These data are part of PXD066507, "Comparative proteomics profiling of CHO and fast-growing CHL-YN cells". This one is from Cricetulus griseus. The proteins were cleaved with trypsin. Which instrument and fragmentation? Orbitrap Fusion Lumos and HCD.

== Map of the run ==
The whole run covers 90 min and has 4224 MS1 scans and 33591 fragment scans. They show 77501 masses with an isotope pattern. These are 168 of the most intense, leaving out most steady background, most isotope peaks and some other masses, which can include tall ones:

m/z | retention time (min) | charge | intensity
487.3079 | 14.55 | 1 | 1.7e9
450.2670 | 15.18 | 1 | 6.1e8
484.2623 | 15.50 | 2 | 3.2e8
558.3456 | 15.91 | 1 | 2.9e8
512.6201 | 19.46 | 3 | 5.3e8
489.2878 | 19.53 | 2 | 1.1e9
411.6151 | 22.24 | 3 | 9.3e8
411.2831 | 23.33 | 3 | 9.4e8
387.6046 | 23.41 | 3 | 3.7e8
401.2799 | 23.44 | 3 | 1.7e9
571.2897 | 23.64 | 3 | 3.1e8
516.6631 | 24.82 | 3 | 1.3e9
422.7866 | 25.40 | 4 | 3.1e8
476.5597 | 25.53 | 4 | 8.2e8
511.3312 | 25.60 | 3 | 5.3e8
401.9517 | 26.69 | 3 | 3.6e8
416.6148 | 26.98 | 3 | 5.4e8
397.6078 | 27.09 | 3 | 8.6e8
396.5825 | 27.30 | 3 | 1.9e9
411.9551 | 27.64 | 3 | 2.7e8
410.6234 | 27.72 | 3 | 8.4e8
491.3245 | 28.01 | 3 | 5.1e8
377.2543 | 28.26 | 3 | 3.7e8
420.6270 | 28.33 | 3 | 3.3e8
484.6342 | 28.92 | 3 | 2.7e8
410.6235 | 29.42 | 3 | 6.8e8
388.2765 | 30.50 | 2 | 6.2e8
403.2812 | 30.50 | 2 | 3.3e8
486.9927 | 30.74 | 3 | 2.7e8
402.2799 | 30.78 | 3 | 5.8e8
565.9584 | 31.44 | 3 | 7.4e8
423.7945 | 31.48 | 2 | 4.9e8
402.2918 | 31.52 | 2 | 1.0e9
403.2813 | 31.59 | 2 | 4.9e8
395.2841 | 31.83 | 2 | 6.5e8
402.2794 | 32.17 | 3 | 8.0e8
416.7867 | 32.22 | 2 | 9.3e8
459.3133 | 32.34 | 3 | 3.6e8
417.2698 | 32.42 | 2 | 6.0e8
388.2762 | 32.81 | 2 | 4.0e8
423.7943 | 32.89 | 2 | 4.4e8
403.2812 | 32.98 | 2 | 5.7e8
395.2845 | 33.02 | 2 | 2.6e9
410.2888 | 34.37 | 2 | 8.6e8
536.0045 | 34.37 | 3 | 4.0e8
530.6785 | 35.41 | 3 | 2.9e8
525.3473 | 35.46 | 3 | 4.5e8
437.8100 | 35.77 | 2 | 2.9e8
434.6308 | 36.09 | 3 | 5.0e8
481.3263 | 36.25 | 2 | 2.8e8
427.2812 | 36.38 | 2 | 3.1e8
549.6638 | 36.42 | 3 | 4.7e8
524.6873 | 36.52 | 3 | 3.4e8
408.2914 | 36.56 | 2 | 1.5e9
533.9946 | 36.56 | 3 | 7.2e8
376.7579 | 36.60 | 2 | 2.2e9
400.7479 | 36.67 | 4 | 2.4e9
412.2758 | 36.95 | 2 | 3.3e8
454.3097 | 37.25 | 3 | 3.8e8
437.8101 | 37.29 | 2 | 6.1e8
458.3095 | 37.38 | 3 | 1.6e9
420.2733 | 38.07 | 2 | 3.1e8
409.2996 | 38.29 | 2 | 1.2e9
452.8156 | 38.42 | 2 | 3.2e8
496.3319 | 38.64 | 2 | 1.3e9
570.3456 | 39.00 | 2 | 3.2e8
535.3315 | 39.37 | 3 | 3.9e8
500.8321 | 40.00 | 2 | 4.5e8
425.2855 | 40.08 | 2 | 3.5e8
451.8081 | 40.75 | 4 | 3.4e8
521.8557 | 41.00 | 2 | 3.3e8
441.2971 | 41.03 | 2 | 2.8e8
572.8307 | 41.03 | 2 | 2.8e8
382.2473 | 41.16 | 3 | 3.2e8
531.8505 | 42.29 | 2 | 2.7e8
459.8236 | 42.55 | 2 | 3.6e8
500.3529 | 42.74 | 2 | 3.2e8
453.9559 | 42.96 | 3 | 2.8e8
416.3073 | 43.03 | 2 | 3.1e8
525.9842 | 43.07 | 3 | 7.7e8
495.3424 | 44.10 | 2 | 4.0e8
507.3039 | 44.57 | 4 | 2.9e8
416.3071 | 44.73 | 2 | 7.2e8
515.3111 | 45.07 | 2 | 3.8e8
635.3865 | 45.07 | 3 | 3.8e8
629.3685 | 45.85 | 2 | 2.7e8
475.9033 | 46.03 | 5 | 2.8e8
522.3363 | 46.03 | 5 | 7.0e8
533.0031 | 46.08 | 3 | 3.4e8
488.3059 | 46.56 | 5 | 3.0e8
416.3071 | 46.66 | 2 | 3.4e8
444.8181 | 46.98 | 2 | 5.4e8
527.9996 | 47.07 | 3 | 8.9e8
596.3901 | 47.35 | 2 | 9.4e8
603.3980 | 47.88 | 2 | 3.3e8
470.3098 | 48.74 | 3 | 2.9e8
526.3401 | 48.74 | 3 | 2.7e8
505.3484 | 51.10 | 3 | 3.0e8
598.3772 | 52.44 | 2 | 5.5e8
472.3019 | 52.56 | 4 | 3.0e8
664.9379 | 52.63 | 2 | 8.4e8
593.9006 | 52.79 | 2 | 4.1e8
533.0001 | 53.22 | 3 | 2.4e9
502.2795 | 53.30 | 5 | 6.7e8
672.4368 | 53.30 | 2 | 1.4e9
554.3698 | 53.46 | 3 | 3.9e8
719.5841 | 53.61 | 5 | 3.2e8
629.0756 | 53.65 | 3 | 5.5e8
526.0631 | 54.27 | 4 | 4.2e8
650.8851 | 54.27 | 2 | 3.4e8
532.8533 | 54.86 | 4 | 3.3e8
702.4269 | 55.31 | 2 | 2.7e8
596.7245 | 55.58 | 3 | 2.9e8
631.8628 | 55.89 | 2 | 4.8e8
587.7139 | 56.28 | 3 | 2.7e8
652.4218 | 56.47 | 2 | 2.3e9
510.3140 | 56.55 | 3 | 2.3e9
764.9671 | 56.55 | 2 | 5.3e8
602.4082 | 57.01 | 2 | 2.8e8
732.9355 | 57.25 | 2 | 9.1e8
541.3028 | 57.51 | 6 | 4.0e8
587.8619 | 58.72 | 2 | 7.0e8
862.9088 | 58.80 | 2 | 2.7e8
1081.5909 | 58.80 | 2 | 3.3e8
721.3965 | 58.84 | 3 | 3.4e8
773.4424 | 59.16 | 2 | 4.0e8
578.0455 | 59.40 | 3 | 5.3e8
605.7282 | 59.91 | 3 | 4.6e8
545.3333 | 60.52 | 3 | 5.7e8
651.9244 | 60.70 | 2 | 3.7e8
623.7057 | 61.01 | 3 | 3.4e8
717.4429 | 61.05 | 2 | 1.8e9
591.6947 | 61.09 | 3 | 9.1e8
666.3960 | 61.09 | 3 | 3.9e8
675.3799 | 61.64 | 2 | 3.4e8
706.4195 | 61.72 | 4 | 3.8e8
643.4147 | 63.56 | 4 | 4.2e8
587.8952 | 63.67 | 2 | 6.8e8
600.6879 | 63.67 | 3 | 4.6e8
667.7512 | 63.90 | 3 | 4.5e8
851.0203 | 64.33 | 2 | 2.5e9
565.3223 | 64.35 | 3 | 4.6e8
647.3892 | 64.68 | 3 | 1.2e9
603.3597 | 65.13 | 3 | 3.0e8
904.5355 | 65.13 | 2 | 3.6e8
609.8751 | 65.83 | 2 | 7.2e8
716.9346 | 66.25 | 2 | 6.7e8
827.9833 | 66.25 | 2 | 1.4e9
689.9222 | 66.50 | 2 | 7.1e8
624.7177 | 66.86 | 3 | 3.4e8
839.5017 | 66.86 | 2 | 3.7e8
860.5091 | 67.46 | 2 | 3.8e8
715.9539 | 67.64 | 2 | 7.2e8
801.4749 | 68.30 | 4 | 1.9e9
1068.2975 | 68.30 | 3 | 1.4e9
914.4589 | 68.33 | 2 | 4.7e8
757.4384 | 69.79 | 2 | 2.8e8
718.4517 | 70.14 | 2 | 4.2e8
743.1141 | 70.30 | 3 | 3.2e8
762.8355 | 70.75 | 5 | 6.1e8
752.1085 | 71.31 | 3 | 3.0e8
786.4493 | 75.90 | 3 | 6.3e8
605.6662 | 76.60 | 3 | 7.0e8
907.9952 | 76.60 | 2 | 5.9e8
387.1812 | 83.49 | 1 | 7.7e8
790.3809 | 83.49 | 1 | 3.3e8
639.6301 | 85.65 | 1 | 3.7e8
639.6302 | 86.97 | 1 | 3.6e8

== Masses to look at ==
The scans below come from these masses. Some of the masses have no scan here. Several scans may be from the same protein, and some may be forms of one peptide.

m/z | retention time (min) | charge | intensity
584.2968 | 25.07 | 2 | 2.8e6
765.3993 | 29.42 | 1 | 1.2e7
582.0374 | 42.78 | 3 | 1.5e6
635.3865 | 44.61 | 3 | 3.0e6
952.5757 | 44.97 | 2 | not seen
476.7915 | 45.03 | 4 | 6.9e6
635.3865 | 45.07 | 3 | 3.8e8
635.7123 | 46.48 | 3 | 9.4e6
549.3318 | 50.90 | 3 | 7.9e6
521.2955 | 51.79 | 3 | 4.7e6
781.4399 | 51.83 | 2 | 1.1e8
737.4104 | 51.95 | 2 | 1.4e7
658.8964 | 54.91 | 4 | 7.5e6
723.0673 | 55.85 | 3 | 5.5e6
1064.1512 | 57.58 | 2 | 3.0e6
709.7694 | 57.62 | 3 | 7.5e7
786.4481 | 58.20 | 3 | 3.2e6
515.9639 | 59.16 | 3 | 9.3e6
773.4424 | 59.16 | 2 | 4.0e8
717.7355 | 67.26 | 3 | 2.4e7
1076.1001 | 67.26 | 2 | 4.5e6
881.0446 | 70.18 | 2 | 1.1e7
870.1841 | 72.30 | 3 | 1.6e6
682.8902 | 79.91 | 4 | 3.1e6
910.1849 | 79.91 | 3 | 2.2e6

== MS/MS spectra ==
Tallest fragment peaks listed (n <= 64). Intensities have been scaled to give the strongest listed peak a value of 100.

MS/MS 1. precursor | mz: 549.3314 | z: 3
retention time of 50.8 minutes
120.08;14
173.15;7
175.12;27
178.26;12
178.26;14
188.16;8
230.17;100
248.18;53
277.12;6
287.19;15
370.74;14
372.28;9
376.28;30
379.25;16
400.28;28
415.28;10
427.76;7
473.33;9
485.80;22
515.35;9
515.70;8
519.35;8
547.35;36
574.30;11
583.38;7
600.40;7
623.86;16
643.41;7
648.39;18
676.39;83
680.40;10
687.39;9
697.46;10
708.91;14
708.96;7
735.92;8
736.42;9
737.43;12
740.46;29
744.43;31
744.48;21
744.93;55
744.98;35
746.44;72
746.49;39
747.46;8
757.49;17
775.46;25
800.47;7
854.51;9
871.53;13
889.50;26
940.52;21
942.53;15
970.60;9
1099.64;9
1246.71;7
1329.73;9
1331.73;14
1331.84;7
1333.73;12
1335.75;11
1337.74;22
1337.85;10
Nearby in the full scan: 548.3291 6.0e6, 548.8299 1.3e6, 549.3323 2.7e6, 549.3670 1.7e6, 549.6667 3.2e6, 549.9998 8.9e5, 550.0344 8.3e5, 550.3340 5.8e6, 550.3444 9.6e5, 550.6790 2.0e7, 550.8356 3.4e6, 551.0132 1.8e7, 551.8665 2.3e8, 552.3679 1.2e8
Peak labels: {"intact tag": 230.17, "b4": 676.39, "b3": 547.35, "y4-NH3": 740.46, "b2": 400.28, "y1": 175.12, "b6": 889.50, "b5": 775.46, "y6^2+": 485.80, "a4": 648.39, "y4": 757.49, "y8^2+": 623.86, "y4^2+": 379.25, "b1": 287.19, "y4-NH3^2+": 370.74, "Imm-F": 120.08, "y5": 871.53, "y9^2+": 680.40, "y2-NH3": 515.35, "y6": 970.60, "a2": 372.28, "y5-NH3": 854.51, "y7": 1099.64, "a5": 747.46, "a3": 519.35, "y5-NH3^2+": 427.76, "internal PQK(+229.16)": 583.38, "y8": 1246.71, "y3-NH3": 643.41}
Top hit: (+229.16)-GLFEVNPQK(+229.16)R - 99%
Protein: Adipocyte plasma membrane-associated protein (Apmap, G3H6Z8)

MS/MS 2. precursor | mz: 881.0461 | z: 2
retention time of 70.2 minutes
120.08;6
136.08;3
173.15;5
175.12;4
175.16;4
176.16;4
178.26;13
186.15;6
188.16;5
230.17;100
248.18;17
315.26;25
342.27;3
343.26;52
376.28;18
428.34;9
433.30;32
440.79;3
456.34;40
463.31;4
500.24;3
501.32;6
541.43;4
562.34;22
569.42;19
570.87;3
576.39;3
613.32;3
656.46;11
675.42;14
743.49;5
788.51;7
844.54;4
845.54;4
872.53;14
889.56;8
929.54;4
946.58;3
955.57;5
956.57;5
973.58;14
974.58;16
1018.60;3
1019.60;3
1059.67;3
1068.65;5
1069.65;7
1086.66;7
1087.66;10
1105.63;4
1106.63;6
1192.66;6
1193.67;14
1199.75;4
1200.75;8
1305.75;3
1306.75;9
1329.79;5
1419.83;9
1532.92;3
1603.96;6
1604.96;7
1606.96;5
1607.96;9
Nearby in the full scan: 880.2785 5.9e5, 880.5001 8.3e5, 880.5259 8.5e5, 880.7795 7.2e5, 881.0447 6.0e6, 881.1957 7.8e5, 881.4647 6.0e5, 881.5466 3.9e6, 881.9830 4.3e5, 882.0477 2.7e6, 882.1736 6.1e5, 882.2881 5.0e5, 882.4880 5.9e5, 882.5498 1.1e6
Peak labels: {"intact tag": 230.17, "b1": 343.26, "b2": 456.34, "y2": 433.30, "a1": 315.26, "y3": 562.34, "b3": 569.42, "y1": 376.28, "b7 isotope": 974.58, "b6": 872.53, "y4": 675.42, "b7": 973.58, "b4": 656.46, "a2": 428.34, "y6": 889.56, "b8": 1086.66, "y5": 788.51, "y9": 1192.66, "b7-H2O isotope": 956.57, "b7-H2O": 955.57, "b5": 743.49, "b8-H2O": 1068.65, "b9": 1199.75, "a3": 541.43, "a6 isotope": 845.54, "y8": 1105.63, "a6": 844.54, "y10": 1305.75, "y7 isotope": 1019.60, "y7": 1018.60}
Top hit: (+229.16)-LLLSSETLIEGK(+229.16) - 99%
Protein: Adipocyte plasma membrane-associated protein (Apmap, G3H6Z8)

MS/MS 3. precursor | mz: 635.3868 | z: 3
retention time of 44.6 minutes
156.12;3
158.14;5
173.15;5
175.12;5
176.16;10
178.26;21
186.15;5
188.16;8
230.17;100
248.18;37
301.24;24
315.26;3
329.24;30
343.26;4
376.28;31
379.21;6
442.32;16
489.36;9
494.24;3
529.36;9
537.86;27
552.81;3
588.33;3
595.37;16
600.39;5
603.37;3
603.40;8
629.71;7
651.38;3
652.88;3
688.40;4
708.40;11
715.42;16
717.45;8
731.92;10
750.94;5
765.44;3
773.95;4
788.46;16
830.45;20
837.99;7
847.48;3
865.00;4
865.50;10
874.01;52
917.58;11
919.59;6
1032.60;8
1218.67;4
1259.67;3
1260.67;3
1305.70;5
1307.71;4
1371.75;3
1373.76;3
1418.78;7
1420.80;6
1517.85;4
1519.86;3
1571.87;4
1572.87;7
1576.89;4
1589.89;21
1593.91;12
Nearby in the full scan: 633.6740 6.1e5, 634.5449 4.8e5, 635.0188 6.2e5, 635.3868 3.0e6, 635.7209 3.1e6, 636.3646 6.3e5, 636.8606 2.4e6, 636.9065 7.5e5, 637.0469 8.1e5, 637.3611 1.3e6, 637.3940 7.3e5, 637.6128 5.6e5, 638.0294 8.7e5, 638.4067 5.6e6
Peak labels: {"intact tag": 230.17, "y1": 376.28, "b1": 329.24, "y5^2+": 537.86, "a1": 301.24, "b6": 830.45, "y6^2+": 595.37, "b5": 715.42, "y10^2+": 788.46, "b2": 442.32, "b9^2+": 708.40, "y9^2+": 731.92, "b3": 529.36, "y2": 489.36, "y3": 603.40, "y4": 717.45, "parent-NH3^3+": 629.71, "b4": 600.39, "y8^2+": 688.40, "b8^2+": 651.38, "y7^2+": 652.88}
Top hit: (+229.16)-VLSADDK(+229.16)NNIK(+229.16) - 99%
Protein: Hemoglobin subunit alpha (LOC113836650, G3HBR8) (or a close relative)

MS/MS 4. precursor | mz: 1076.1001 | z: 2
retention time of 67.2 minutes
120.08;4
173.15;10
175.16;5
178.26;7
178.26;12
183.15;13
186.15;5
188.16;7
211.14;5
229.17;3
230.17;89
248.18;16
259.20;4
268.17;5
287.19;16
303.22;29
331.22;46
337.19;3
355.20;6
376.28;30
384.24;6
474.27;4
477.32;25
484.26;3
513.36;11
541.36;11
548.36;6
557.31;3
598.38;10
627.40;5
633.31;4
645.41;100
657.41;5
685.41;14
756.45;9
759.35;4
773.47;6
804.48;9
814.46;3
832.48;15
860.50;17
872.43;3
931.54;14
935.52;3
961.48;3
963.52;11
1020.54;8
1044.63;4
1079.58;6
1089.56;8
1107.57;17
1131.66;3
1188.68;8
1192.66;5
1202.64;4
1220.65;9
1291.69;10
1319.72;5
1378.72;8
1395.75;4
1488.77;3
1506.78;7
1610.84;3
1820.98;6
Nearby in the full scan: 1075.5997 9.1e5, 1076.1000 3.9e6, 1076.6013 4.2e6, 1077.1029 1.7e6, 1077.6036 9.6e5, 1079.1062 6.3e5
Peak labels: {"y4": 645.41, "intact tag": 230.17, "b1": 331.22, "y1": 376.28, "a1": 303.22, "y2": 477.32, "y6": 860.50, "b9": 1107.57, "b6": 832.48, "y7": 931.54, "b5": 685.41, "internal PI-CO": 183.15, "b3": 541.36, "a3": 513.36, "b7": 963.52, "b4": 598.38, "b11": 1291.69, "a6": 804.48, "y5-NH3": 756.45, "b10": 1220.65, "b8": 1020.54, "y10": 1188.68, "b9-H2O": 1089.56, "b12": 1378.72, "b13": 1506.78, "a9": 1079.58, "internal PIGS": 355.20, "y3": 548.36, "y5": 773.47, "y16": 1820.98, "internal PIG": 268.17, "a5": 657.41, "a10": 1192.66, "y4-H2O": 627.40, "y11": 1319.72, "internal PI": 211.14, "b10-H2O": 1202.64, "y8": 1044.63, "Imm-F": 120.08, "internal PIGSFM": 633.31, "y9": 1131.66, "y14": 1610.84, "b13-H2O": 1488.77, "a7": 935.52, "b6-H2O": 814.46}
Top hit: (+229.16)-TPIGSFMGSLASQPATK(+229.16) - 99%
Protein: Acetyl-CoA acetyltransferase, mitochondrial (Acat1, G3I0C8)

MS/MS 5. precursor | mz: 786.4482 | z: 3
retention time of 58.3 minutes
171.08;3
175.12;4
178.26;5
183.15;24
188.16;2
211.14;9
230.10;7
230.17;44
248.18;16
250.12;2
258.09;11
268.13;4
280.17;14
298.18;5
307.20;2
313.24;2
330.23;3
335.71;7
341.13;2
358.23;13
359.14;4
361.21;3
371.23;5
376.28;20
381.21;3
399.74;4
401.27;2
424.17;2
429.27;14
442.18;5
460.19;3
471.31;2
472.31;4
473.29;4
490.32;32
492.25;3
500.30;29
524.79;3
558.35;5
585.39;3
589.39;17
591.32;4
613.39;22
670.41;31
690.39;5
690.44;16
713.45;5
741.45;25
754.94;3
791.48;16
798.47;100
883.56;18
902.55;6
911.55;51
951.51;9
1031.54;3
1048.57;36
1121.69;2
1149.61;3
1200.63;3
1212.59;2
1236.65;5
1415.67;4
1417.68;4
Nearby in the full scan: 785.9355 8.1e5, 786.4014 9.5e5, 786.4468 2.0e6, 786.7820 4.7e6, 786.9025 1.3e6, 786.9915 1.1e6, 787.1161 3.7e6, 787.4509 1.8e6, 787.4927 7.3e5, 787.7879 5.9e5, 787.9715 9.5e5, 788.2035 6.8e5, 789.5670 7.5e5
Peak labels: {"b7": 798.47, "b8": 911.55, "intact tag": 230.17, "y7": 1048.57, "y2": 490.32, "b5": 670.41, "b3": 500.30, "b6": 741.45, "internal LP-CO": 183.15, "b4": 613.39, "y1": 376.28, "a8": 883.56, "y3": 589.39, "y5": 791.48, "y4": 690.44, "b2": 429.27, "internal PIS-H2O": 280.17, "b1": 358.23, "internal PC(+57.02)": 258.09, "internal LP": 211.14, "y6": 951.51, "internal PC(+57.02)-CO": 230.10, "internal PIS": 298.18, "y9": 1236.65, "a6": 713.45, "y2-NH3": 473.29, "a3": 472.31, "internal TPC(+57.02)": 359.14, "a1": 330.23, "y7^2+": 524.79, "y8": 1149.61, "a4": 585.39, "y7-NH3": 1031.54, "internal TPC(+57.02)T": 460.19, "b10": 1121.69, "internal TPC(+57.02)-H2O": 341.13, "a2": 401.27}
Top hit: (+229.16)-QAALGAGLPISTPC(+57.02)TTVNK(+229.16) - 99%
Protein: Acetyl-CoA acetyltransferase, mitochondrial (Acat1, G3I0C8)

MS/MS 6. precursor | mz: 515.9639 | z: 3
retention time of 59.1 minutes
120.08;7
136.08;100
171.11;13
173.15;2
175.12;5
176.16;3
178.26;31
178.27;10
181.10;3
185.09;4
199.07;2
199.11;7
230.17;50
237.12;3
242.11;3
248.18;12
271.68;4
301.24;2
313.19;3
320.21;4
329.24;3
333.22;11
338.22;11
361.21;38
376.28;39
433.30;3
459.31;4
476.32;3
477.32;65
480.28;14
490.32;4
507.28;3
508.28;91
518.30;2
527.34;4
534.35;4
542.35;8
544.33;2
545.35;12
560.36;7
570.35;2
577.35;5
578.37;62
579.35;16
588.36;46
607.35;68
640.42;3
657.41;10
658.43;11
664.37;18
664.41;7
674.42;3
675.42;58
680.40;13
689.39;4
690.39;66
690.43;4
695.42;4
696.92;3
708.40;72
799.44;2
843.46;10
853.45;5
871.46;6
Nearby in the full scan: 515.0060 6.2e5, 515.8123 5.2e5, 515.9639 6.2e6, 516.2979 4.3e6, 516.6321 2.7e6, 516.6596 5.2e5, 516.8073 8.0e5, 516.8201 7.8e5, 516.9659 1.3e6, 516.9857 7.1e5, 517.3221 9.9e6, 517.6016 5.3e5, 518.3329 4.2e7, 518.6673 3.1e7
Peak labels: {"Imm-Y": 136.08, "b2": 508.28, "b4": 708.40, "b3": 607.35, "b4-H2O": 690.39, "y2": 477.32, "y3": 578.37, "y4": 675.42, "intact tag": 230.17, "y1": 376.28, "b1": 361.21, "a3": 579.35, "a2": 480.28, "internal PT-CO": 171.11, "a4": 680.40, "a1": 333.22, "y4^2+": 338.22, "a5": 843.46, "y4-H2O": 657.41, "Imm-F": 120.08, "y3-H2O": 560.36, "internal PT": 199.11, "b5": 871.46, "b5-H2O": 853.45, "y2-H2O": 459.31, "internal PT-H2O": 181.10}
Top hit: (+229.16)-MFVTYPTTK(+229.16) - 99%
Protein: Hemoglobin subunit alpha (LOC113836650, G3HBR8) (or a close relative)

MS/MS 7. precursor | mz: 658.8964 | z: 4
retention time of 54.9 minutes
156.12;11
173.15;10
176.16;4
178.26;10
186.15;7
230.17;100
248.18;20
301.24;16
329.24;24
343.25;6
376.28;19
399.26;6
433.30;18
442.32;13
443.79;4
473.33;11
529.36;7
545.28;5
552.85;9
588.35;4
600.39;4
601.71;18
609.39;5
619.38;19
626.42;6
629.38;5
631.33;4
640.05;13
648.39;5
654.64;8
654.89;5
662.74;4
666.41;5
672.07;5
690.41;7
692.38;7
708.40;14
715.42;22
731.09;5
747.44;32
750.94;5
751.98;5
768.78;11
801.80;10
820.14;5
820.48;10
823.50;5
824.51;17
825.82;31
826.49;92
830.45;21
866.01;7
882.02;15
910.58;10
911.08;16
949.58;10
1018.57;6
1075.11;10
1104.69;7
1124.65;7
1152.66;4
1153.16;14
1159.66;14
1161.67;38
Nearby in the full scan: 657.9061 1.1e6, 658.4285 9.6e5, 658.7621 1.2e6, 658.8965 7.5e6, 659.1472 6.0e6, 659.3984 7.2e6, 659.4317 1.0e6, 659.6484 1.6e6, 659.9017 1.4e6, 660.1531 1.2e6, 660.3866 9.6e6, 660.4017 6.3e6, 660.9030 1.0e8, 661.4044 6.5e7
Compared with scan 3, this peptide measures about 728.42 Da heavier. Recurring here: that scan's b1, b2, b3, b4, b5, b6, b9^2+ and y1. Shifted by that mass, divided by the ion's charge: scan 3's y10^2+ to 1152.66 (y15^2+ here).
Peak labels: {"intact tag": 230.17, "y5": 747.44, "b1": 329.24, "b5": 715.42, "b6": 830.45, "y1": 376.28, "y3": 619.38, "y10^3+": 601.71, "y2": 433.30, "a1": 301.24, "b9^2+": 708.40, "y11^3+": 640.05, "b2": 442.32, "y15^3+": 768.78, "y6^2+": 552.85, "parent-NH3^4+": 654.64, "b3": 529.36, "y6": 1104.69, "y4": 690.41, "parent-NH3^4+ isotope": 654.89, "b12^3+": 648.39, "y8^2+": 666.41, "b13^3+": 672.07, "b11^3+": 629.38, "y7^2+": 609.39, "y14^3+": 731.09, "y15^2+": 1152.66, "b4": 600.39}
Top hit: (+229.16)-VLSADDK(+229.16)NNIK(+229.16)GAWGK(+229.16) - 99%
Protein: Hemoglobin subunit alpha (LOC113836650, G3HBR8) (or a close relative)

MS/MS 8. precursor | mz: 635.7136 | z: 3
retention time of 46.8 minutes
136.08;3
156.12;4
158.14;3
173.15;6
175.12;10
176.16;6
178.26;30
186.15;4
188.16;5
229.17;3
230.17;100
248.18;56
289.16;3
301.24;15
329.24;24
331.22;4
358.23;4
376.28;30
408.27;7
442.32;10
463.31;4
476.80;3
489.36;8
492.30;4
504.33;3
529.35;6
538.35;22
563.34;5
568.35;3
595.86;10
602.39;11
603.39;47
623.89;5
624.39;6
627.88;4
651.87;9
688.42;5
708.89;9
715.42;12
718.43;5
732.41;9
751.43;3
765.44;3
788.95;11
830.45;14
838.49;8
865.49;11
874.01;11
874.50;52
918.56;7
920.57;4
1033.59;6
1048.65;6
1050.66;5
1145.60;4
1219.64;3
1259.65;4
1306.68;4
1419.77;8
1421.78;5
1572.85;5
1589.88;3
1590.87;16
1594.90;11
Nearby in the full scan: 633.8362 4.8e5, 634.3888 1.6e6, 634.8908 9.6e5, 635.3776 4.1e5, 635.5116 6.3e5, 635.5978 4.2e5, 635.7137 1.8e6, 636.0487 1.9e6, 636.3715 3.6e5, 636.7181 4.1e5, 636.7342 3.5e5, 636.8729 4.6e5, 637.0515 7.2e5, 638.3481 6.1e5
Against scan 3, the neutral mass is about 0.98 Da heavier. The peaks in common include that scan's b1, b2, b3, b5, b6, y1 and y2. Moved by the same mass, divided by the ion's charge: that scan's b8^2+ to 651.87, b9^2+ to 708.89, y4 to 718.43, y5^2+ to 538.35, y6^2+ to 595.86.
Peak labels: {"intact tag": 230.17, "y1": 376.28, "b1": 329.24, "y5^2+": 538.35, "a1": 301.24, "b6": 830.45, "b5": 715.42, "y10^2+": 788.95, "b2": 442.32, "y6^2+": 595.86, "b8^2+": 651.87, "y9^2+": 732.41, "b9^2+": 708.89, "y2": 489.36, "b3": 529.35, "y4": 718.43, "b10^2+": 765.44}
Top hit: (+229.16)-VLSADDK(+229.16)N(+0.98)NIK(+229.16) - 98%
Protein: Hemoglobin subunit alpha (LOC113836650, G3HBR8) (or a close relative)

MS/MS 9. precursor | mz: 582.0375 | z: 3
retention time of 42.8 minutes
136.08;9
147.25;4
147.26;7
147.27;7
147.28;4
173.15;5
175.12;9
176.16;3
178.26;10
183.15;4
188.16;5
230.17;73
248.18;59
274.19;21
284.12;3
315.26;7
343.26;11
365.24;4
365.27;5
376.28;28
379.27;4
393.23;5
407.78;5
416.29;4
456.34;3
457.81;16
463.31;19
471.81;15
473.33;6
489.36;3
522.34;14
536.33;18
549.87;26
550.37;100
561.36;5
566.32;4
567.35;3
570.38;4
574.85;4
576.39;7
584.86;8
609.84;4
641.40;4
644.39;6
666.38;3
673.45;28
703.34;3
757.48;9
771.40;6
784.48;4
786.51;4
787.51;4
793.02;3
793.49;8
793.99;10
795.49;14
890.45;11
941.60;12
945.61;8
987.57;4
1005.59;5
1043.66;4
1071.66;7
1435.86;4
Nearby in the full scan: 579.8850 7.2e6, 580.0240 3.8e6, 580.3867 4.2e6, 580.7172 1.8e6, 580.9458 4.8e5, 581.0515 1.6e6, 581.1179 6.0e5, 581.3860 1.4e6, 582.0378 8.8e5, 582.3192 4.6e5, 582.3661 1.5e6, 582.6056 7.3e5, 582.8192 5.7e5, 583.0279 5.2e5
Peak labels: {"intact tag": 230.17, "y1": 376.28, "y4": 673.45, "y2": 463.31, "b6^2+": 536.33, "b5^2+": 471.81, "b7^2+": 584.86, "y3": 576.39, "b6": 1071.66, "b4^2+": 407.78, "y5-NH3^2+": 393.23, "b8^2+": 641.40, "b3^2+": 379.27, "a6": 1043.66, "y5-H2O": 784.48, "y7": 987.57}
Top hit: (+229.16)-K(+229.16)GLGQEPLSK(+229.16) - 99%
Protein: Zinc finger protein (H671_3g9203, A0A061IGE3)

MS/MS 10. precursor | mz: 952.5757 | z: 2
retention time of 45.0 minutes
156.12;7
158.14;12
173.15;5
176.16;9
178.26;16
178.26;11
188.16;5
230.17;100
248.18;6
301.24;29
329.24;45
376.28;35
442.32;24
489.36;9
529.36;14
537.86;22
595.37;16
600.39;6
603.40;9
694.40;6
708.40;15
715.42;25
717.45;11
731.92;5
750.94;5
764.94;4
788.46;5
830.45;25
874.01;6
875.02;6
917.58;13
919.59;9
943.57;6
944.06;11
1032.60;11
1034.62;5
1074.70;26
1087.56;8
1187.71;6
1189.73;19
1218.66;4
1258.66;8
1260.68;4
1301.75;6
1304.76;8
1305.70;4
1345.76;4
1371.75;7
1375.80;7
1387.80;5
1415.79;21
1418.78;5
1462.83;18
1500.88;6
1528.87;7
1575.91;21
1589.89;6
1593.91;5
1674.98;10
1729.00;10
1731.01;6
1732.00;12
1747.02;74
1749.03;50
The same neutral mass as scan 3, at another charge and at about the same time. Recurring here: that scan's y1, y2, y3, y4, y5^2+, y6^2+, y9^2+ and y10^2+.
Peak labels: {"intact tag": 230.17, "b1": 329.24, "y1": 376.28, "a1": 301.24, "y5": 1074.70, "b5": 715.42, "b6": 830.45, "b2": 442.32, "y5^2+": 537.86, "y10": 1575.91, "b9": 1415.79, "y6": 1189.73, "y9": 1462.83, "y6^2+": 595.37, "b9^2+": 708.40, "b3": 529.36, "y4": 717.45, "parent-NH3^2+": 944.06, "y2": 489.36, "y3": 603.40, "y7": 1304.76, "y8": 1375.80, "b10": 1528.87, "a10": 1500.88, "b7": 1187.71, "b8": 1301.75, "b4": 600.39, "parent-H2O^2+": 943.57, "y9^2+": 731.92, "y10^2+": 788.46, "a9": 1387.80, "b10^2+": 764.94}
Top hit: (+229.16)-VLSADDK(+229.16)NNIK(+229.16) - 99%
Protein: Hemoglobin subunit alpha (LOC113836650, G3HBR8) (or a close relative)

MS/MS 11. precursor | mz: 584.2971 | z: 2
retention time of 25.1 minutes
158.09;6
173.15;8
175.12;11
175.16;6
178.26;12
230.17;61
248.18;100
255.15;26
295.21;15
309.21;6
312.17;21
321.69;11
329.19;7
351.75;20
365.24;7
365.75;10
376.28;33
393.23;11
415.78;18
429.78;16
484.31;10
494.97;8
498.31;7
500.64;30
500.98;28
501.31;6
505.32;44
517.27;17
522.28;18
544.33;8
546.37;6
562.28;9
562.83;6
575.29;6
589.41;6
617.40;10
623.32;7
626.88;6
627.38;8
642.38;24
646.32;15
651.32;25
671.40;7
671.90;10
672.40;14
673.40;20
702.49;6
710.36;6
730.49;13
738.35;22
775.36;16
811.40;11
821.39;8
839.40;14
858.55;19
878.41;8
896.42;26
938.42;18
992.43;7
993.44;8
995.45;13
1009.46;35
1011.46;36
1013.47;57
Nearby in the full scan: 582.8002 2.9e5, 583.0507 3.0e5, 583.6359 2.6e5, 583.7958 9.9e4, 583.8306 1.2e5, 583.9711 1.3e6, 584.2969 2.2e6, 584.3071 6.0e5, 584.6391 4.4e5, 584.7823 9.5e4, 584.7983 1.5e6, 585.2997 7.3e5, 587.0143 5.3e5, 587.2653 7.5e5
Peak labels: {"intact tag": 230.17, "b6": 896.42, "y2-NH3": 255.15, "b3": 651.32, "b4": 738.35, "y3-NH3": 312.17, "b2": 522.28, "y5": 517.27, "y7": 775.36, "y6": 646.32, "b5": 839.40, "b1": 393.23, "y1": 175.12, "a5": 811.40, "b6-H2O": 878.41, "b5-H2O": 821.39, "a1": 365.24, "y3": 329.19, "a3": 623.32, "parent-H2O^2+": 575.29, "y1-NH3": 158.09, "a4": 710.36}
Top hit: (+229.16)-YEESTGPR - 99%
Protein: Zinc finger protein (H671_3g9203, A0A061IGE3)

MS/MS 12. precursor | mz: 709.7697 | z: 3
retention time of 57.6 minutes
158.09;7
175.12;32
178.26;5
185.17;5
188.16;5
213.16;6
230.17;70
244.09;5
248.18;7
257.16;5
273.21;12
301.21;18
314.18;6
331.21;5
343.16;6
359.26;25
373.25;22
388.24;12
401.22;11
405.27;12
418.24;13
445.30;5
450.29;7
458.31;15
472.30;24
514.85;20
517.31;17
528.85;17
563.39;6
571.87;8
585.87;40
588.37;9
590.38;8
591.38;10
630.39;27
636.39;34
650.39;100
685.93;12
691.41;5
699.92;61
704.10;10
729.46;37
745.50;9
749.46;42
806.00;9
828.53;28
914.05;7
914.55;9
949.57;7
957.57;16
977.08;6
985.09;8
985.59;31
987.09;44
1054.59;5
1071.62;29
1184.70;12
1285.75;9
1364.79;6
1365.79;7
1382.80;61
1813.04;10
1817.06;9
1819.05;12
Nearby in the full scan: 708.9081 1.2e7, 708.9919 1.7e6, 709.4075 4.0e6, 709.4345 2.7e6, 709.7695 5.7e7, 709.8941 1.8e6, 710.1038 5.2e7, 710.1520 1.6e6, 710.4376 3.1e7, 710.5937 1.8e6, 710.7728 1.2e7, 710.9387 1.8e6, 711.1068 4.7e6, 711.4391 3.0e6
Peak labels: {"b8^2+": 650.39, "intact tag": 230.17, "b9^2+": 699.92, "y13": 1382.80, "b10^2+": 749.46, "b7^2+": 585.87, "y7": 729.46, "y1": 175.12, "y10": 1071.62, "y8": 828.53, "y6": 630.39, "b5^2+": 472.30, "b3^2+": 373.25, "b1": 301.21, "b6^2+": 528.85, "y5": 517.31, "y9": 957.57, "y4": 418.24, "a1": 273.21, "b2": 388.24, "y11": 1184.70, "y4-NH3": 401.22, "parent-NH3^3+": 704.10, "y15^2+ isotope": 914.55, "b11^2+": 806.00, "b3": 745.50, "y12": 1285.75, "y1-NH3": 158.09, "y15^2+": 914.05, "y13-NH3": 1365.79, "y3-NH3": 314.18, "internal NEV": 343.16, "y13-H2O": 1364.79, "internal VI": 213.16, "internal NE": 244.09, "internal VI-CO": 185.17, "internal SK(+229.16)": 445.30, "y3": 331.21, "y10-NH3": 1054.59, "y2-NH3": 257.16, "b9-NH3^2+": 691.41}
Top hit: (+229.16)-ASK(+229.16)PTLNEVVIVSGVR - 99%
Protein: Acetyl-CoA acetyltransferase, mitochondrial (Acat1, G3I0C8)

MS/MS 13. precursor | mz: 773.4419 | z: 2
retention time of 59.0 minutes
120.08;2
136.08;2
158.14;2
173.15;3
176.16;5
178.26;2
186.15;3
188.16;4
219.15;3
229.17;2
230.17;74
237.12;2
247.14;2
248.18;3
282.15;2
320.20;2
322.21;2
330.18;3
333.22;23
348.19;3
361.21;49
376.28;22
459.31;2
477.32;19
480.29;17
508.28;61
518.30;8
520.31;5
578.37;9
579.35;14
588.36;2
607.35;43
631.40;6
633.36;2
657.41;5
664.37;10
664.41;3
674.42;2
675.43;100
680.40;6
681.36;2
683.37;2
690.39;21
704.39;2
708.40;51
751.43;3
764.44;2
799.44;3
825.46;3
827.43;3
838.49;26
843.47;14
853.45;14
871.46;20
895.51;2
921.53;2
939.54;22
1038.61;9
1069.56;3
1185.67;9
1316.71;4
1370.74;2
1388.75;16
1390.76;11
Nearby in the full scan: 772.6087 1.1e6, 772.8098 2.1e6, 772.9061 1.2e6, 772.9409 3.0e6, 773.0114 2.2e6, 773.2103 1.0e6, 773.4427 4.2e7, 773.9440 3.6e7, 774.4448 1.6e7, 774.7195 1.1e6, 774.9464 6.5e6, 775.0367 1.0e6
The same neutral mass as scan 6, in a different charge state and at about the same time. The peaks in common include scan 6's b2, b3, b4, b5, y1, y2, y3 and y4.
Peak labels: {"y4": 675.43, "intact tag": 230.17, "b2": 508.28, "b4": 708.40, "b1": 361.21, "b3": 607.35, "y5": 838.49, "a1": 333.22, "y1": 376.28, "y6": 939.54, "b4-H2O": 690.39, "b5": 871.46, "y2": 477.32, "a2": 480.29, "a5": 843.47, "b5-H2O": 853.45, "a3": 579.35, "y7": 1038.61, "y8": 1185.67, "y3": 578.37, "a4": 680.40, "y4-H2O": 657.41, "b7": 1069.56, "internal FVT-H2O": 330.18, "internal FV-CO": 219.15, "internal FVT": 348.19, "internal FV": 247.14, "Imm-Y": 136.08, "y6-H2O": 921.53, "parent-H2O^2+": 764.44, "Imm-F": 120.08, "y2-H2O": 459.31}
Top hit: (+229.16)-MFVTYPTTK(+229.16) - 99%
Protein: Hemoglobin subunit alpha (LOC113836650, G3HBR8) (or a close relative)

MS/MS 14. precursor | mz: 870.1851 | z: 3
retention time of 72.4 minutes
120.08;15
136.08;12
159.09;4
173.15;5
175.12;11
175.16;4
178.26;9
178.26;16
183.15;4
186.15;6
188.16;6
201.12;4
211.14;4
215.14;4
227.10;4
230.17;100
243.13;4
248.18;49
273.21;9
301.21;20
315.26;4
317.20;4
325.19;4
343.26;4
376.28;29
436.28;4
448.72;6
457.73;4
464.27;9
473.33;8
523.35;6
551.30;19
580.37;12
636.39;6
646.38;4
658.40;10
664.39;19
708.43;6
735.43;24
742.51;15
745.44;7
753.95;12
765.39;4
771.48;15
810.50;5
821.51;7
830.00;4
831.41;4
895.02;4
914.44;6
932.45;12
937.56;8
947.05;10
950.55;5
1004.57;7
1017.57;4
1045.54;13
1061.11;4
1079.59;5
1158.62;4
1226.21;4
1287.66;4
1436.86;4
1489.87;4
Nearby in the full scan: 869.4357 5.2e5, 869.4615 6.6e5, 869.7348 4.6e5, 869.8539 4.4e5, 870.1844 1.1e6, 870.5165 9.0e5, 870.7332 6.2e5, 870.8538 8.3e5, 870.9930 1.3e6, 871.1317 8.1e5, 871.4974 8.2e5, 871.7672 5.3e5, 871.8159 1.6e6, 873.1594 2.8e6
Peak labels: {"intact tag": 230.17, "y1": 376.28, "b5": 735.43, "b1": 301.21, "b3": 551.30, "b4": 664.39, "Imm-F": 120.08, "Imm-Y": 136.08, "y3": 580.37, "b2": 464.27, "a1": 273.21, "y12^2+": 937.56, "y5": 821.51, "a4": 636.39, "y2": 523.35, "y4": 708.43, "y7": 1079.59, "y6": 950.55, "a2": 436.28, "b4-H2O": 646.38, "b11^2+": 830.00, "internal PLN": 325.19, "y8": 1436.86}
Top hit: (+229.16)-AYSLAPLNLK(+229.16)EELQGFK(+229.16) - 99%
Protein: Zinc finger protein (H671_3g9203, A0A061IGE3)

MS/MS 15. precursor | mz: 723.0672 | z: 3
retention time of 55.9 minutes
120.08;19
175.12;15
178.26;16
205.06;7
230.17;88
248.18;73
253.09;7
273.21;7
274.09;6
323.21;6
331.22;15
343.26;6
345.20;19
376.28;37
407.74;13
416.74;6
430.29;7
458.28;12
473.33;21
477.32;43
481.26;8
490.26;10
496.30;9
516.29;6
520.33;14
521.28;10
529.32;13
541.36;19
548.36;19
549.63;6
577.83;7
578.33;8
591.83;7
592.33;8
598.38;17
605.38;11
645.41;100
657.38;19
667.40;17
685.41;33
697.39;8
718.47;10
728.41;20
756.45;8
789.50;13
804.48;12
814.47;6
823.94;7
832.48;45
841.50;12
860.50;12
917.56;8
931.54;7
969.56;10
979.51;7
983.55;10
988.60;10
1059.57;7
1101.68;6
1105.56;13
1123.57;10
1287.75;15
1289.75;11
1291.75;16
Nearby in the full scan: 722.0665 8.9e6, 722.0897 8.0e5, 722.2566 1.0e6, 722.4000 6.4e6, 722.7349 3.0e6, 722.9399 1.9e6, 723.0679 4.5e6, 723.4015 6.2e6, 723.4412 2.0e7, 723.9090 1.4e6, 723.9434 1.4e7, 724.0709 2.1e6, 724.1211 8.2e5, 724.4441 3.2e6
Relative to scan 4, this peptide measures about 15.99 Da heavier. Recurring here: that scan's b5, b6, y1, y2, y3, y4, y6 and y7. Shifted by that mass: scan 4's b7 to 979.51, b9 to 1123.57.
Peak labels: {"y4": 645.41, "intact tag": 230.17, "b6": 832.48, "y2": 477.32, "y1": 376.28, "b5": 685.41, "y3": 548.36, "b3": 541.36, "Imm-F": 120.08, "b5-H2O": 667.40, "b4": 598.38, "b1": 331.22, "b9-H2O": 1105.56, "y6": 860.50, "a6": 804.48, "b9": 1123.57, "y5-NH3": 756.45, "internal M(+15.99)G": 205.06, "b7": 979.51, "y7": 931.54, "b9-CH4SO": 1059.57, "b6-H2O": 814.47, "y4^2+": 323.21}
Top hit: (+229.16)-TPIGSFM(+15.99)GSLASQPATK(+229.16) - 99%
Protein: Acetyl-CoA acetyltransferase, mitochondrial (Acat1, G3I0C8)
Probable second peptide in the scan: (+229.16)-DLAQALQTK(+229.16)/2 at m/z 723.44, with b2 458.28, b3 529.32, y3 605.38, b4 657.38, y4 718.47, b5 728.41, y5 789.50, b6 841.50, y6 917.56, b7 969.56, y7 988.60, y8 1101.68

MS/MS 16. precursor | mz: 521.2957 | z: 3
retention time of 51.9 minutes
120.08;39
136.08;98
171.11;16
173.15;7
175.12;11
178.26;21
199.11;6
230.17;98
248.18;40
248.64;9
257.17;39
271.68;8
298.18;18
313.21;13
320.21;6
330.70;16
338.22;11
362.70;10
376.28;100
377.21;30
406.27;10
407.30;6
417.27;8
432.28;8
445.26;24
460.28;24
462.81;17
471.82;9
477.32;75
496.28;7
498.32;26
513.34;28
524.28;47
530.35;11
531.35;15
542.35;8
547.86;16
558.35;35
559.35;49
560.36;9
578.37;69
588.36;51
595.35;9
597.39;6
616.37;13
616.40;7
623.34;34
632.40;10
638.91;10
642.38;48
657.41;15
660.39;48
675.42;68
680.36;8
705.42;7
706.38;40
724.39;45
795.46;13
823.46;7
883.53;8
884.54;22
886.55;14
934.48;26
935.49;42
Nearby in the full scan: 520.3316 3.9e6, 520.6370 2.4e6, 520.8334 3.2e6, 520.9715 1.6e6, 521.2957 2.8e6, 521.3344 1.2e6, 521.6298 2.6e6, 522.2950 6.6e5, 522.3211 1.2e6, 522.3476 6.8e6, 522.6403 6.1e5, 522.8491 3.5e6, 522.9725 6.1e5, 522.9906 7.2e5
Relative to scan 6, the neutral mass is about 16.00 Da heavier. The peaks in common include that scan's y1, y2, y3, y4 and y4^2+. Shifted by that mass: that scan's b1 to 377.21, b2 to 524.28, b3 to 623.34, b4 to 724.39.
Peak labels: {"y1": 376.28, "intact tag": 230.17, "Imm-Y": 136.08, "y2": 477.32, "y3": 578.37, "y4": 675.42, "b3-CH4SO": 559.35, "b4-CH4SO": 660.39, "b2": 524.28, "b4": 724.39, "b4-H2O": 706.38, "Imm-F": 120.08, "b3": 623.34, "b1": 377.21, "b2-CH4SO": 460.28, "internal PT-CO": 171.11, "y4-H2O": 657.41, "y4^2+": 338.22, "a3": 595.35, "y3-H2O": 560.36, "a2": 496.28, "b5-CH4SO": 823.46, "internal PT": 199.11}
Top hit: (+229.16)-M(+15.99)FVTYPTTK(+229.16) - 99%
Protein: Hemoglobin subunit alpha (LOC113836650, G3HBR8) (or a close relative)

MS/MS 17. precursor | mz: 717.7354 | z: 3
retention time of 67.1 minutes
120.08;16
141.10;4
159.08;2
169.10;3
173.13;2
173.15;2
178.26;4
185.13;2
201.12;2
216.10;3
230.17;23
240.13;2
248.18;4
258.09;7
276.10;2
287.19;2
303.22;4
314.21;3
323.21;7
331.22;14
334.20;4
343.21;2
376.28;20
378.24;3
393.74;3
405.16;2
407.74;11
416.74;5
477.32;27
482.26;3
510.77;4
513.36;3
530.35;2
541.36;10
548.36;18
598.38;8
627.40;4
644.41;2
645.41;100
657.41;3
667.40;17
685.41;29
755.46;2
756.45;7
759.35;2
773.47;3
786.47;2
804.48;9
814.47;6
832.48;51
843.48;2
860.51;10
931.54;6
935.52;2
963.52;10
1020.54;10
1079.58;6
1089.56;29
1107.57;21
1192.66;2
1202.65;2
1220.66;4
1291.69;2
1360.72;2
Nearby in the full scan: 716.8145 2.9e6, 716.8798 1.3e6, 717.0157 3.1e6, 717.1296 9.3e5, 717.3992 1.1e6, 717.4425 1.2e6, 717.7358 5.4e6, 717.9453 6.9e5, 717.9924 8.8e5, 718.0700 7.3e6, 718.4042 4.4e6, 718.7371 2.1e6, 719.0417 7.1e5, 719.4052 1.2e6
Same neutral mass as scan 4, at another charge and at about the same time. Recurring here: that scan's b11, y1, y2, y3, y4, y5, y6 and y7.
Peak labels: {"y4": 645.41, "b6": 832.48, "b5": 685.41, "b9-H2O": 1089.56, "y2": 477.32, "intact tag": 230.17, "b9": 1107.57, "y1": 376.28, "y3": 548.36, "b5-H2O": 667.40, "Imm-F": 120.08, "b1": 331.22, "b3": 541.36, "y6": 860.51, "b7": 963.52, "b8": 1020.54, "a6": 804.48, "b4": 598.38, "y5-NH3": 756.45, "y4^2+": 323.21, "internal MGS-H2O": 258.09, "b6-H2O": 814.47, "a9": 1079.58, "y7": 931.54, "y4-H2O": 627.40, "internal PA-CO": 141.10, "b10": 1220.66, "a1": 303.22, "y4-H2O^2+": 314.21, "y5-H2O^2+": 378.24, "internal PA": 169.10, "a3": 513.36, "y5": 773.47, "a5": 657.41, "internal SQ": 216.10, "a7": 935.52, "b11": 1291.69, "internal SL": 201.12, "y3-H2O": 530.35, "y5-H2O": 755.46, "internal MGS": 276.10, "y6-NH3": 843.48, "internal AS": 159.08, "a10": 1192.66, "internal SL-CO": 173.13, "b12-H2O": 1360.72, "internal LA": 185.13, "b10-H2O": 1202.65}
Top hit: (+229.16)-TPIGSFMGSLASQPATK(+229.16) - 99%
Protein: Acetyl-CoA acetyltransferase, mitochondrial (Acat1, G3I0C8)

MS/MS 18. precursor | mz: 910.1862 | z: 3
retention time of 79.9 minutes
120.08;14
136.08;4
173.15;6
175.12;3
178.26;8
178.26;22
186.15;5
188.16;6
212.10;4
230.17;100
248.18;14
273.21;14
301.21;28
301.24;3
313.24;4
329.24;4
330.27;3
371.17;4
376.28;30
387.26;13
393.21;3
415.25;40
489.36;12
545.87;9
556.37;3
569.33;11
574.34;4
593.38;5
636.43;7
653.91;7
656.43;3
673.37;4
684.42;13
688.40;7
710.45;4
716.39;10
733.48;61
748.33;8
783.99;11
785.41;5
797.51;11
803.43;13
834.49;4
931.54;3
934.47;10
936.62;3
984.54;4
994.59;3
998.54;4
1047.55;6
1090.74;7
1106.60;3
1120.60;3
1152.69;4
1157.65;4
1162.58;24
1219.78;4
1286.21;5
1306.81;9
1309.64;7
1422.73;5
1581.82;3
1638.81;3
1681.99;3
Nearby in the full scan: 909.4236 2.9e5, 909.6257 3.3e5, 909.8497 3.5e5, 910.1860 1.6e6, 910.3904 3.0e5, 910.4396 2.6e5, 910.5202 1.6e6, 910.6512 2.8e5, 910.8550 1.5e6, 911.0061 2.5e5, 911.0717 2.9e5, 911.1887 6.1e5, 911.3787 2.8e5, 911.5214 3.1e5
Peak labels: {"intact tag": 230.17, "y4": 733.48, "b2": 415.25, "y1": 376.28, "b1": 301.21, "b9": 1162.58, "Imm-F": 120.08, "a1": 273.21, "b6": 803.43, "a2": 387.26, "y2": 489.36, "b4": 569.33, "y9^2+": 783.99, "b5": 716.39, "b7": 934.47, "y5^2+": 545.87, "y7": 1306.81, "a5": 688.40, "b10": 1309.64, "y7^2+": 653.91, "y3": 636.43, "y5": 1090.74, "b8": 1047.55, "b11": 1422.73, "b6-H2O": 785.41, "internal NP": 212.10, "internal SEK(+229.16)": 574.34, "y6": 1219.78, "y16^2+": 1157.65, "y8^2+": 710.45, "b14^2+": 998.54, "b16^2+": 1120.60, "b13": 1638.81, "y10": 1681.99}
Top hit: (+229.16)-ANPGFSMLDFLSEK(+229.16)PFIK(+229.16) - 99%
Protein: Adipocyte plasma membrane-associated protein (Apmap, G3H6Z8)

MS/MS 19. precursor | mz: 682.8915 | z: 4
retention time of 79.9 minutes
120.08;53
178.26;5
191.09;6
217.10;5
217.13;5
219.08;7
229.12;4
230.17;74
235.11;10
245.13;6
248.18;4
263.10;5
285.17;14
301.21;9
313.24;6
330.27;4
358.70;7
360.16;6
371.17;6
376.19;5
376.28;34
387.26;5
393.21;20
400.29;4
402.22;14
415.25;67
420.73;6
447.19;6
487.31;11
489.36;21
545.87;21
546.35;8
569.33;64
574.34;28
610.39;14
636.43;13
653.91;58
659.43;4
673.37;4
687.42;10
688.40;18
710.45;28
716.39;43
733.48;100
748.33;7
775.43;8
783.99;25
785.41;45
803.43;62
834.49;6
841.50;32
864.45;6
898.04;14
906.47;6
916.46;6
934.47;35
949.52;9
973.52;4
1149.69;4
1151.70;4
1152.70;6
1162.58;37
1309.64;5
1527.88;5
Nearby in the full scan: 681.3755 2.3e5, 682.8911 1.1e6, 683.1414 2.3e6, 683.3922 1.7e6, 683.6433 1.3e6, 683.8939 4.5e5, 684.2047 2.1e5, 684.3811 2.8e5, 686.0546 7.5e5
The same neutral mass as scan 18, at another charge and at about the same time. Shared peaks include that scan's y1, y2, y3, y4, y5^2+, y7^2+, y8^2+ and y9^2+.
Peak labels: {"y4": 733.48, "intact tag": 230.17, "b2": 415.25, "b4": 569.33, "b6": 803.43, "y7^2+": 653.91, "Imm-F": 120.08, "b6-H2O": 785.41, "b5": 716.39, "b9": 1162.58, "b7": 934.47, "y1": 376.28, "y10^2+": 841.50, "internal SEK(+229.16)": 574.34, "y8^2+": 710.45, "y9^2+": 783.99, "y2": 489.36, "y5^2+": 545.87, "a5": 688.40, "y11^2+": 898.04, "y6^2+": 610.39, "y3": 636.43, "internal EK(+229.16)": 487.31, "internal LSEK(+229.16)": 687.42, "internal FS": 235.11, "b1": 301.21, "a6": 775.43, "internal SM": 219.08, "internal SMLD": 447.19, "b7-H2O": 916.46, "a7": 906.47, "internal MLD": 360.16, "internal SM-CO": 191.09, "internal PF": 245.13, "internal DF": 263.10, "a2": 387.26, "b10": 1309.64, "internal FS-H2O": 217.10, "internal LDF": 376.19, "internal PF-CO": 217.13, "internal LD": 229.12}
Top hit: (+229.16)-ANPGFSMLDFLSEK(+229.16)PFIK(+229.16) - 99%
Protein: Adipocyte plasma membrane-associated protein (Apmap, G3H6Z8)

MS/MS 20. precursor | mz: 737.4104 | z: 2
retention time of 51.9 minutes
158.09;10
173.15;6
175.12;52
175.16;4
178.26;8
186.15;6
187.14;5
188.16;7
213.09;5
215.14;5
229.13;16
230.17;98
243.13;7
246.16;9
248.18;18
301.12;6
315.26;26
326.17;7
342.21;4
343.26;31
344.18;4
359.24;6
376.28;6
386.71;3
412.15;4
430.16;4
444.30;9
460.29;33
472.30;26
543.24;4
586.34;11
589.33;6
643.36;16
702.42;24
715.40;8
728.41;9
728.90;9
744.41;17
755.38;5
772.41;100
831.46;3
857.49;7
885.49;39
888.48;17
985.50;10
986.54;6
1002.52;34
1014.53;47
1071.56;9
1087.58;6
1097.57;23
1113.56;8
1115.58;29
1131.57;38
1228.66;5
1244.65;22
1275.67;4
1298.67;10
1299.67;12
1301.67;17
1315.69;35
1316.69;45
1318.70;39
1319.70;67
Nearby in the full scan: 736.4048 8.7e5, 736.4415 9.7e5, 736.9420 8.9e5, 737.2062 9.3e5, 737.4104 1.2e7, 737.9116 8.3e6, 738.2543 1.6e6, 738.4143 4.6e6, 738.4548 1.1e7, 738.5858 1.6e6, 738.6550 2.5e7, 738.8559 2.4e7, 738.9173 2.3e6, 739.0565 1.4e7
Peak labels: {"b5": 772.41, "intact tag": 230.17, "y1": 175.12, "b7": 1014.53, "b6": 885.49, "y10": 1131.57, "y9": 1002.52, "y4": 460.29, "b1": 343.26, "b8": 1115.58, "b2": 472.30, "a1": 315.26, "y6": 702.42, "b8-H2O": 1097.57, "y8": 888.48, "a5": 744.41, "y2-NH3": 229.13, "b4": 643.36, "b3": 586.34, "y1-NH3": 158.09, "y9-NH3": 985.50, "parent-H2O^2+": 728.41, "parent-NH3^2+": 728.90, "y2": 246.16, "a2": 444.30, "y10-H2O": 1113.56, "a6": 857.49, "internal IET-H2O": 326.17, "internal EI": 243.13, "a7": 986.54, "y5": 589.33, "internal ENG": 301.12, "y3": 359.24, "a8": 1087.58, "b9": 1228.66, "internal TI": 215.14, "internal TI-CO": 187.14, "b5-NH3": 755.38, "internal IET": 344.18, "internal ENGE": 430.16, "y3-NH3": 342.21, "y7": 831.46}
Top hit: (+229.16)-LENGEIETIAR - 99%
Protein: Adipocyte plasma membrane-associated protein (Apmap, G3H6Z8)

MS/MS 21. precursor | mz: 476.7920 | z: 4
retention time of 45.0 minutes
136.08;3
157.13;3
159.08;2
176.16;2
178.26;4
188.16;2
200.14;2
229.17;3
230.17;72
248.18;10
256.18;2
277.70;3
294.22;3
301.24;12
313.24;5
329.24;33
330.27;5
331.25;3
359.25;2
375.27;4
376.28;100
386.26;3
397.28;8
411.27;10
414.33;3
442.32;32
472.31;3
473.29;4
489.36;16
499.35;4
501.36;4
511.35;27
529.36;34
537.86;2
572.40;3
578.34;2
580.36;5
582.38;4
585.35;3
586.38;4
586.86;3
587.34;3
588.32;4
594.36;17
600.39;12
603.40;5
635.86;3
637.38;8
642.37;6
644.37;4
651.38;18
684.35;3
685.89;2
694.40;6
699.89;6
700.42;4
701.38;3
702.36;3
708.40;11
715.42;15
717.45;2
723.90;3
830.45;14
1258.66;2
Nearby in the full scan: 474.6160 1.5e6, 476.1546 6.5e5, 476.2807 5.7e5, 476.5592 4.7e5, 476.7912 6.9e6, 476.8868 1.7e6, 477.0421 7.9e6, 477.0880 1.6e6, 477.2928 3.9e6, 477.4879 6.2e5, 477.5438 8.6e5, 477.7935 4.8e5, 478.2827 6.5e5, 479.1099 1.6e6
The same neutral mass as scan 3, at another charge and at about the same time. Shared peaks include that scan's b6, b8^2+, b9^2+, y1, y2, y3, y4 and y5^2+.
Peak labels: {"y1": 376.28, "intact tag": 230.17, "b3": 529.36, "b1": 329.24, "b2": 442.32, "b3-H2O": 511.35, "b8^2+": 651.38, "b7^2+": 594.36, "y2": 489.36, "b5": 715.42, "b6": 830.45, "b4": 600.39, "a1": 301.24, "b9^2+": 708.40, "b9-NH3^2+": 699.89, "b8-H2O^2+": 642.37, "y3": 603.40, "y7-NH3^2+": 644.37, "b4-H2O": 582.38, "y3-NH3": 586.38, "internal DK(+229.16)": 473.29, "internal DDK(+229.16)": 588.32, "a3": 501.36, "y4-NH3": 700.42, "internal K(+229.16)N": 472.31, "y6-NH3^2+": 586.86, "internal DK(+229.16)N": 587.34, "a4": 572.40, "b7-H2O^2+": 585.35, "a2": 414.33, "internal DK(+229.16)NN": 701.38, "internal DDK(+229.16)N": 702.36, "y1-NH3": 359.25, "y5^2+": 537.86, "y4": 717.45, "internal SA": 159.08}
Top hit: (+229.16)-VLSADDK(+229.16)NNIK(+229.16) - 99%
Protein: Hemoglobin subunit alpha (LOC113836650, G3HBR8) (or a close relative)

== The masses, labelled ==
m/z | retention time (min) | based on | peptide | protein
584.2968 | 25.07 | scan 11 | (+229.16)-YEESTGPR | Zinc finger protein (A0A061IGE3)
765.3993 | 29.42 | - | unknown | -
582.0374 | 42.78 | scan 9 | (+229.16)-K(+229.16)GLGQEPLSK(+229.16) | Zinc finger protein (A0A061IGE3)
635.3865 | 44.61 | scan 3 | (+229.16)-VLSADDK(+229.16)NNIK(+229.16) | Hemoglobin subunit alpha (G3HBR8) (or a close relative)
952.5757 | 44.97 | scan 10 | (+229.16)-VLSADDK(+229.16)NNIK(+229.16) | Hemoglobin subunit alpha (G3HBR8) (or a close relative)
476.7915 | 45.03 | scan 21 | (+229.16)-VLSADDK(+229.16)NNIK(+229.16) | Hemoglobin subunit alpha (G3HBR8) (or a close relative)
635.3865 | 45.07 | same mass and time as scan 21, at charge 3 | (+229.16)-VLSADDK(+229.16)NNIK(+229.16) | Hemoglobin subunit alpha (G3HBR8) (or a close relative)
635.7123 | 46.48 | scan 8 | (+229.16)-VLSADDK(+229.16)N(+0.98)NIK(+229.16) | Hemoglobin subunit alpha (G3HBR8) (or a close relative)
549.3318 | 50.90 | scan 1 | (+229.16)-GLFEVNPQK(+229.16)R | Apmap
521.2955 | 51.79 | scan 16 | (+229.16)-M(+15.99)FVTYPTTK(+229.16) | Hemoglobin subunit alpha (G3HBR8) (or a close relative)
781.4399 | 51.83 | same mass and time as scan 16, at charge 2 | (+229.16)-M(+15.99)FVTYPTTK(+229.16) | Hemoglobin subunit alpha (G3HBR8) (or a close relative)
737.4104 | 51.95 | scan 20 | (+229.16)-LENGEIETIAR | Apmap
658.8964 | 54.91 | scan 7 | (+229.16)-VLSADDK(+229.16)NNIK(+229.16)GAWGK(+229.16) | Hemoglobin subunit alpha (G3HBR8) (or a close relative)
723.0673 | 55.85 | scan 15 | (+229.16)-TPIGSFM(+15.99)GSLASQPATK(+229.16) | Acat1
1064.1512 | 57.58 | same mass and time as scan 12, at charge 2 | (+229.16)-ASK(+229.16)PTLNEVVIVSGVR | Acat1
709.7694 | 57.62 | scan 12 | (+229.16)-ASK(+229.16)PTLNEVVIVSGVR | Acat1
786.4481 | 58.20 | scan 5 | (+229.16)-QAALGAGLPISTPC(+57.02)TTVNK(+229.16) | Acat1
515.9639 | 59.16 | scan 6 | (+229.16)-MFVTYPTTK(+229.16) | Hemoglobin subunit alpha (G3HBR8) (or a close relative)
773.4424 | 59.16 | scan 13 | (+229.16)-MFVTYPTTK(+229.16) | Hemoglobin subunit alpha (G3HBR8) (or a close relative)
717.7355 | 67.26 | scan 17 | (+229.16)-TPIGSFMGSLASQPATK(+229.16) | Acat1
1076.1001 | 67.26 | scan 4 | (+229.16)-TPIGSFMGSLASQPATK(+229.16) | Acat1
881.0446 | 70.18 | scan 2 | (+229.16)-LLLSSETLIEGK(+229.16) | Apmap
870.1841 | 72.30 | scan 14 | (+229.16)-AYSLAPLNLK(+229.16)EELQGFK(+229.16) | Zinc finger protein (A0A061IGE3)
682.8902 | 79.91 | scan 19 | (+229.16)-ANPGFSMLDFLSEK(+229.16)PFIK(+229.16) | Apmap
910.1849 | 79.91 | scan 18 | (+229.16)-ANPGFSMLDFLSEK(+229.16)PFIK(+229.16) | Apmap

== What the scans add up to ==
- Scans 1, 2, 18, 19 and 20: 4 peptides of Adipocyte plasma membrane-associated protein (Apmap, G3H6Z8). These scans cover residues 123-133, 170-179, 183-194 and 324-341 of its 415 residues.
- Scans 3, 6, 7, 8, 10, 13, 16 and 21: 3 peptides of Hemoglobin subunit alpha (LOC113836650, G3HBR8). These scans cover residues 2-17 and 33-41 of its 142 residues.
- Scans 4, 5, 12, 15 and 17: 3 peptides of Acetyl-CoA acetyltransferase, mitochondrial (Acat1, G3I0C8). These scans cover residues 31-63 and 103-121 of its 424 residues.
- Scans 9, 11 and 14: 3 peptides of Zinc finger protein (H671_3g9203, A0A061IGE3). These scans cover residues 61-77, 83-92 and 99-106 of its 519 residues.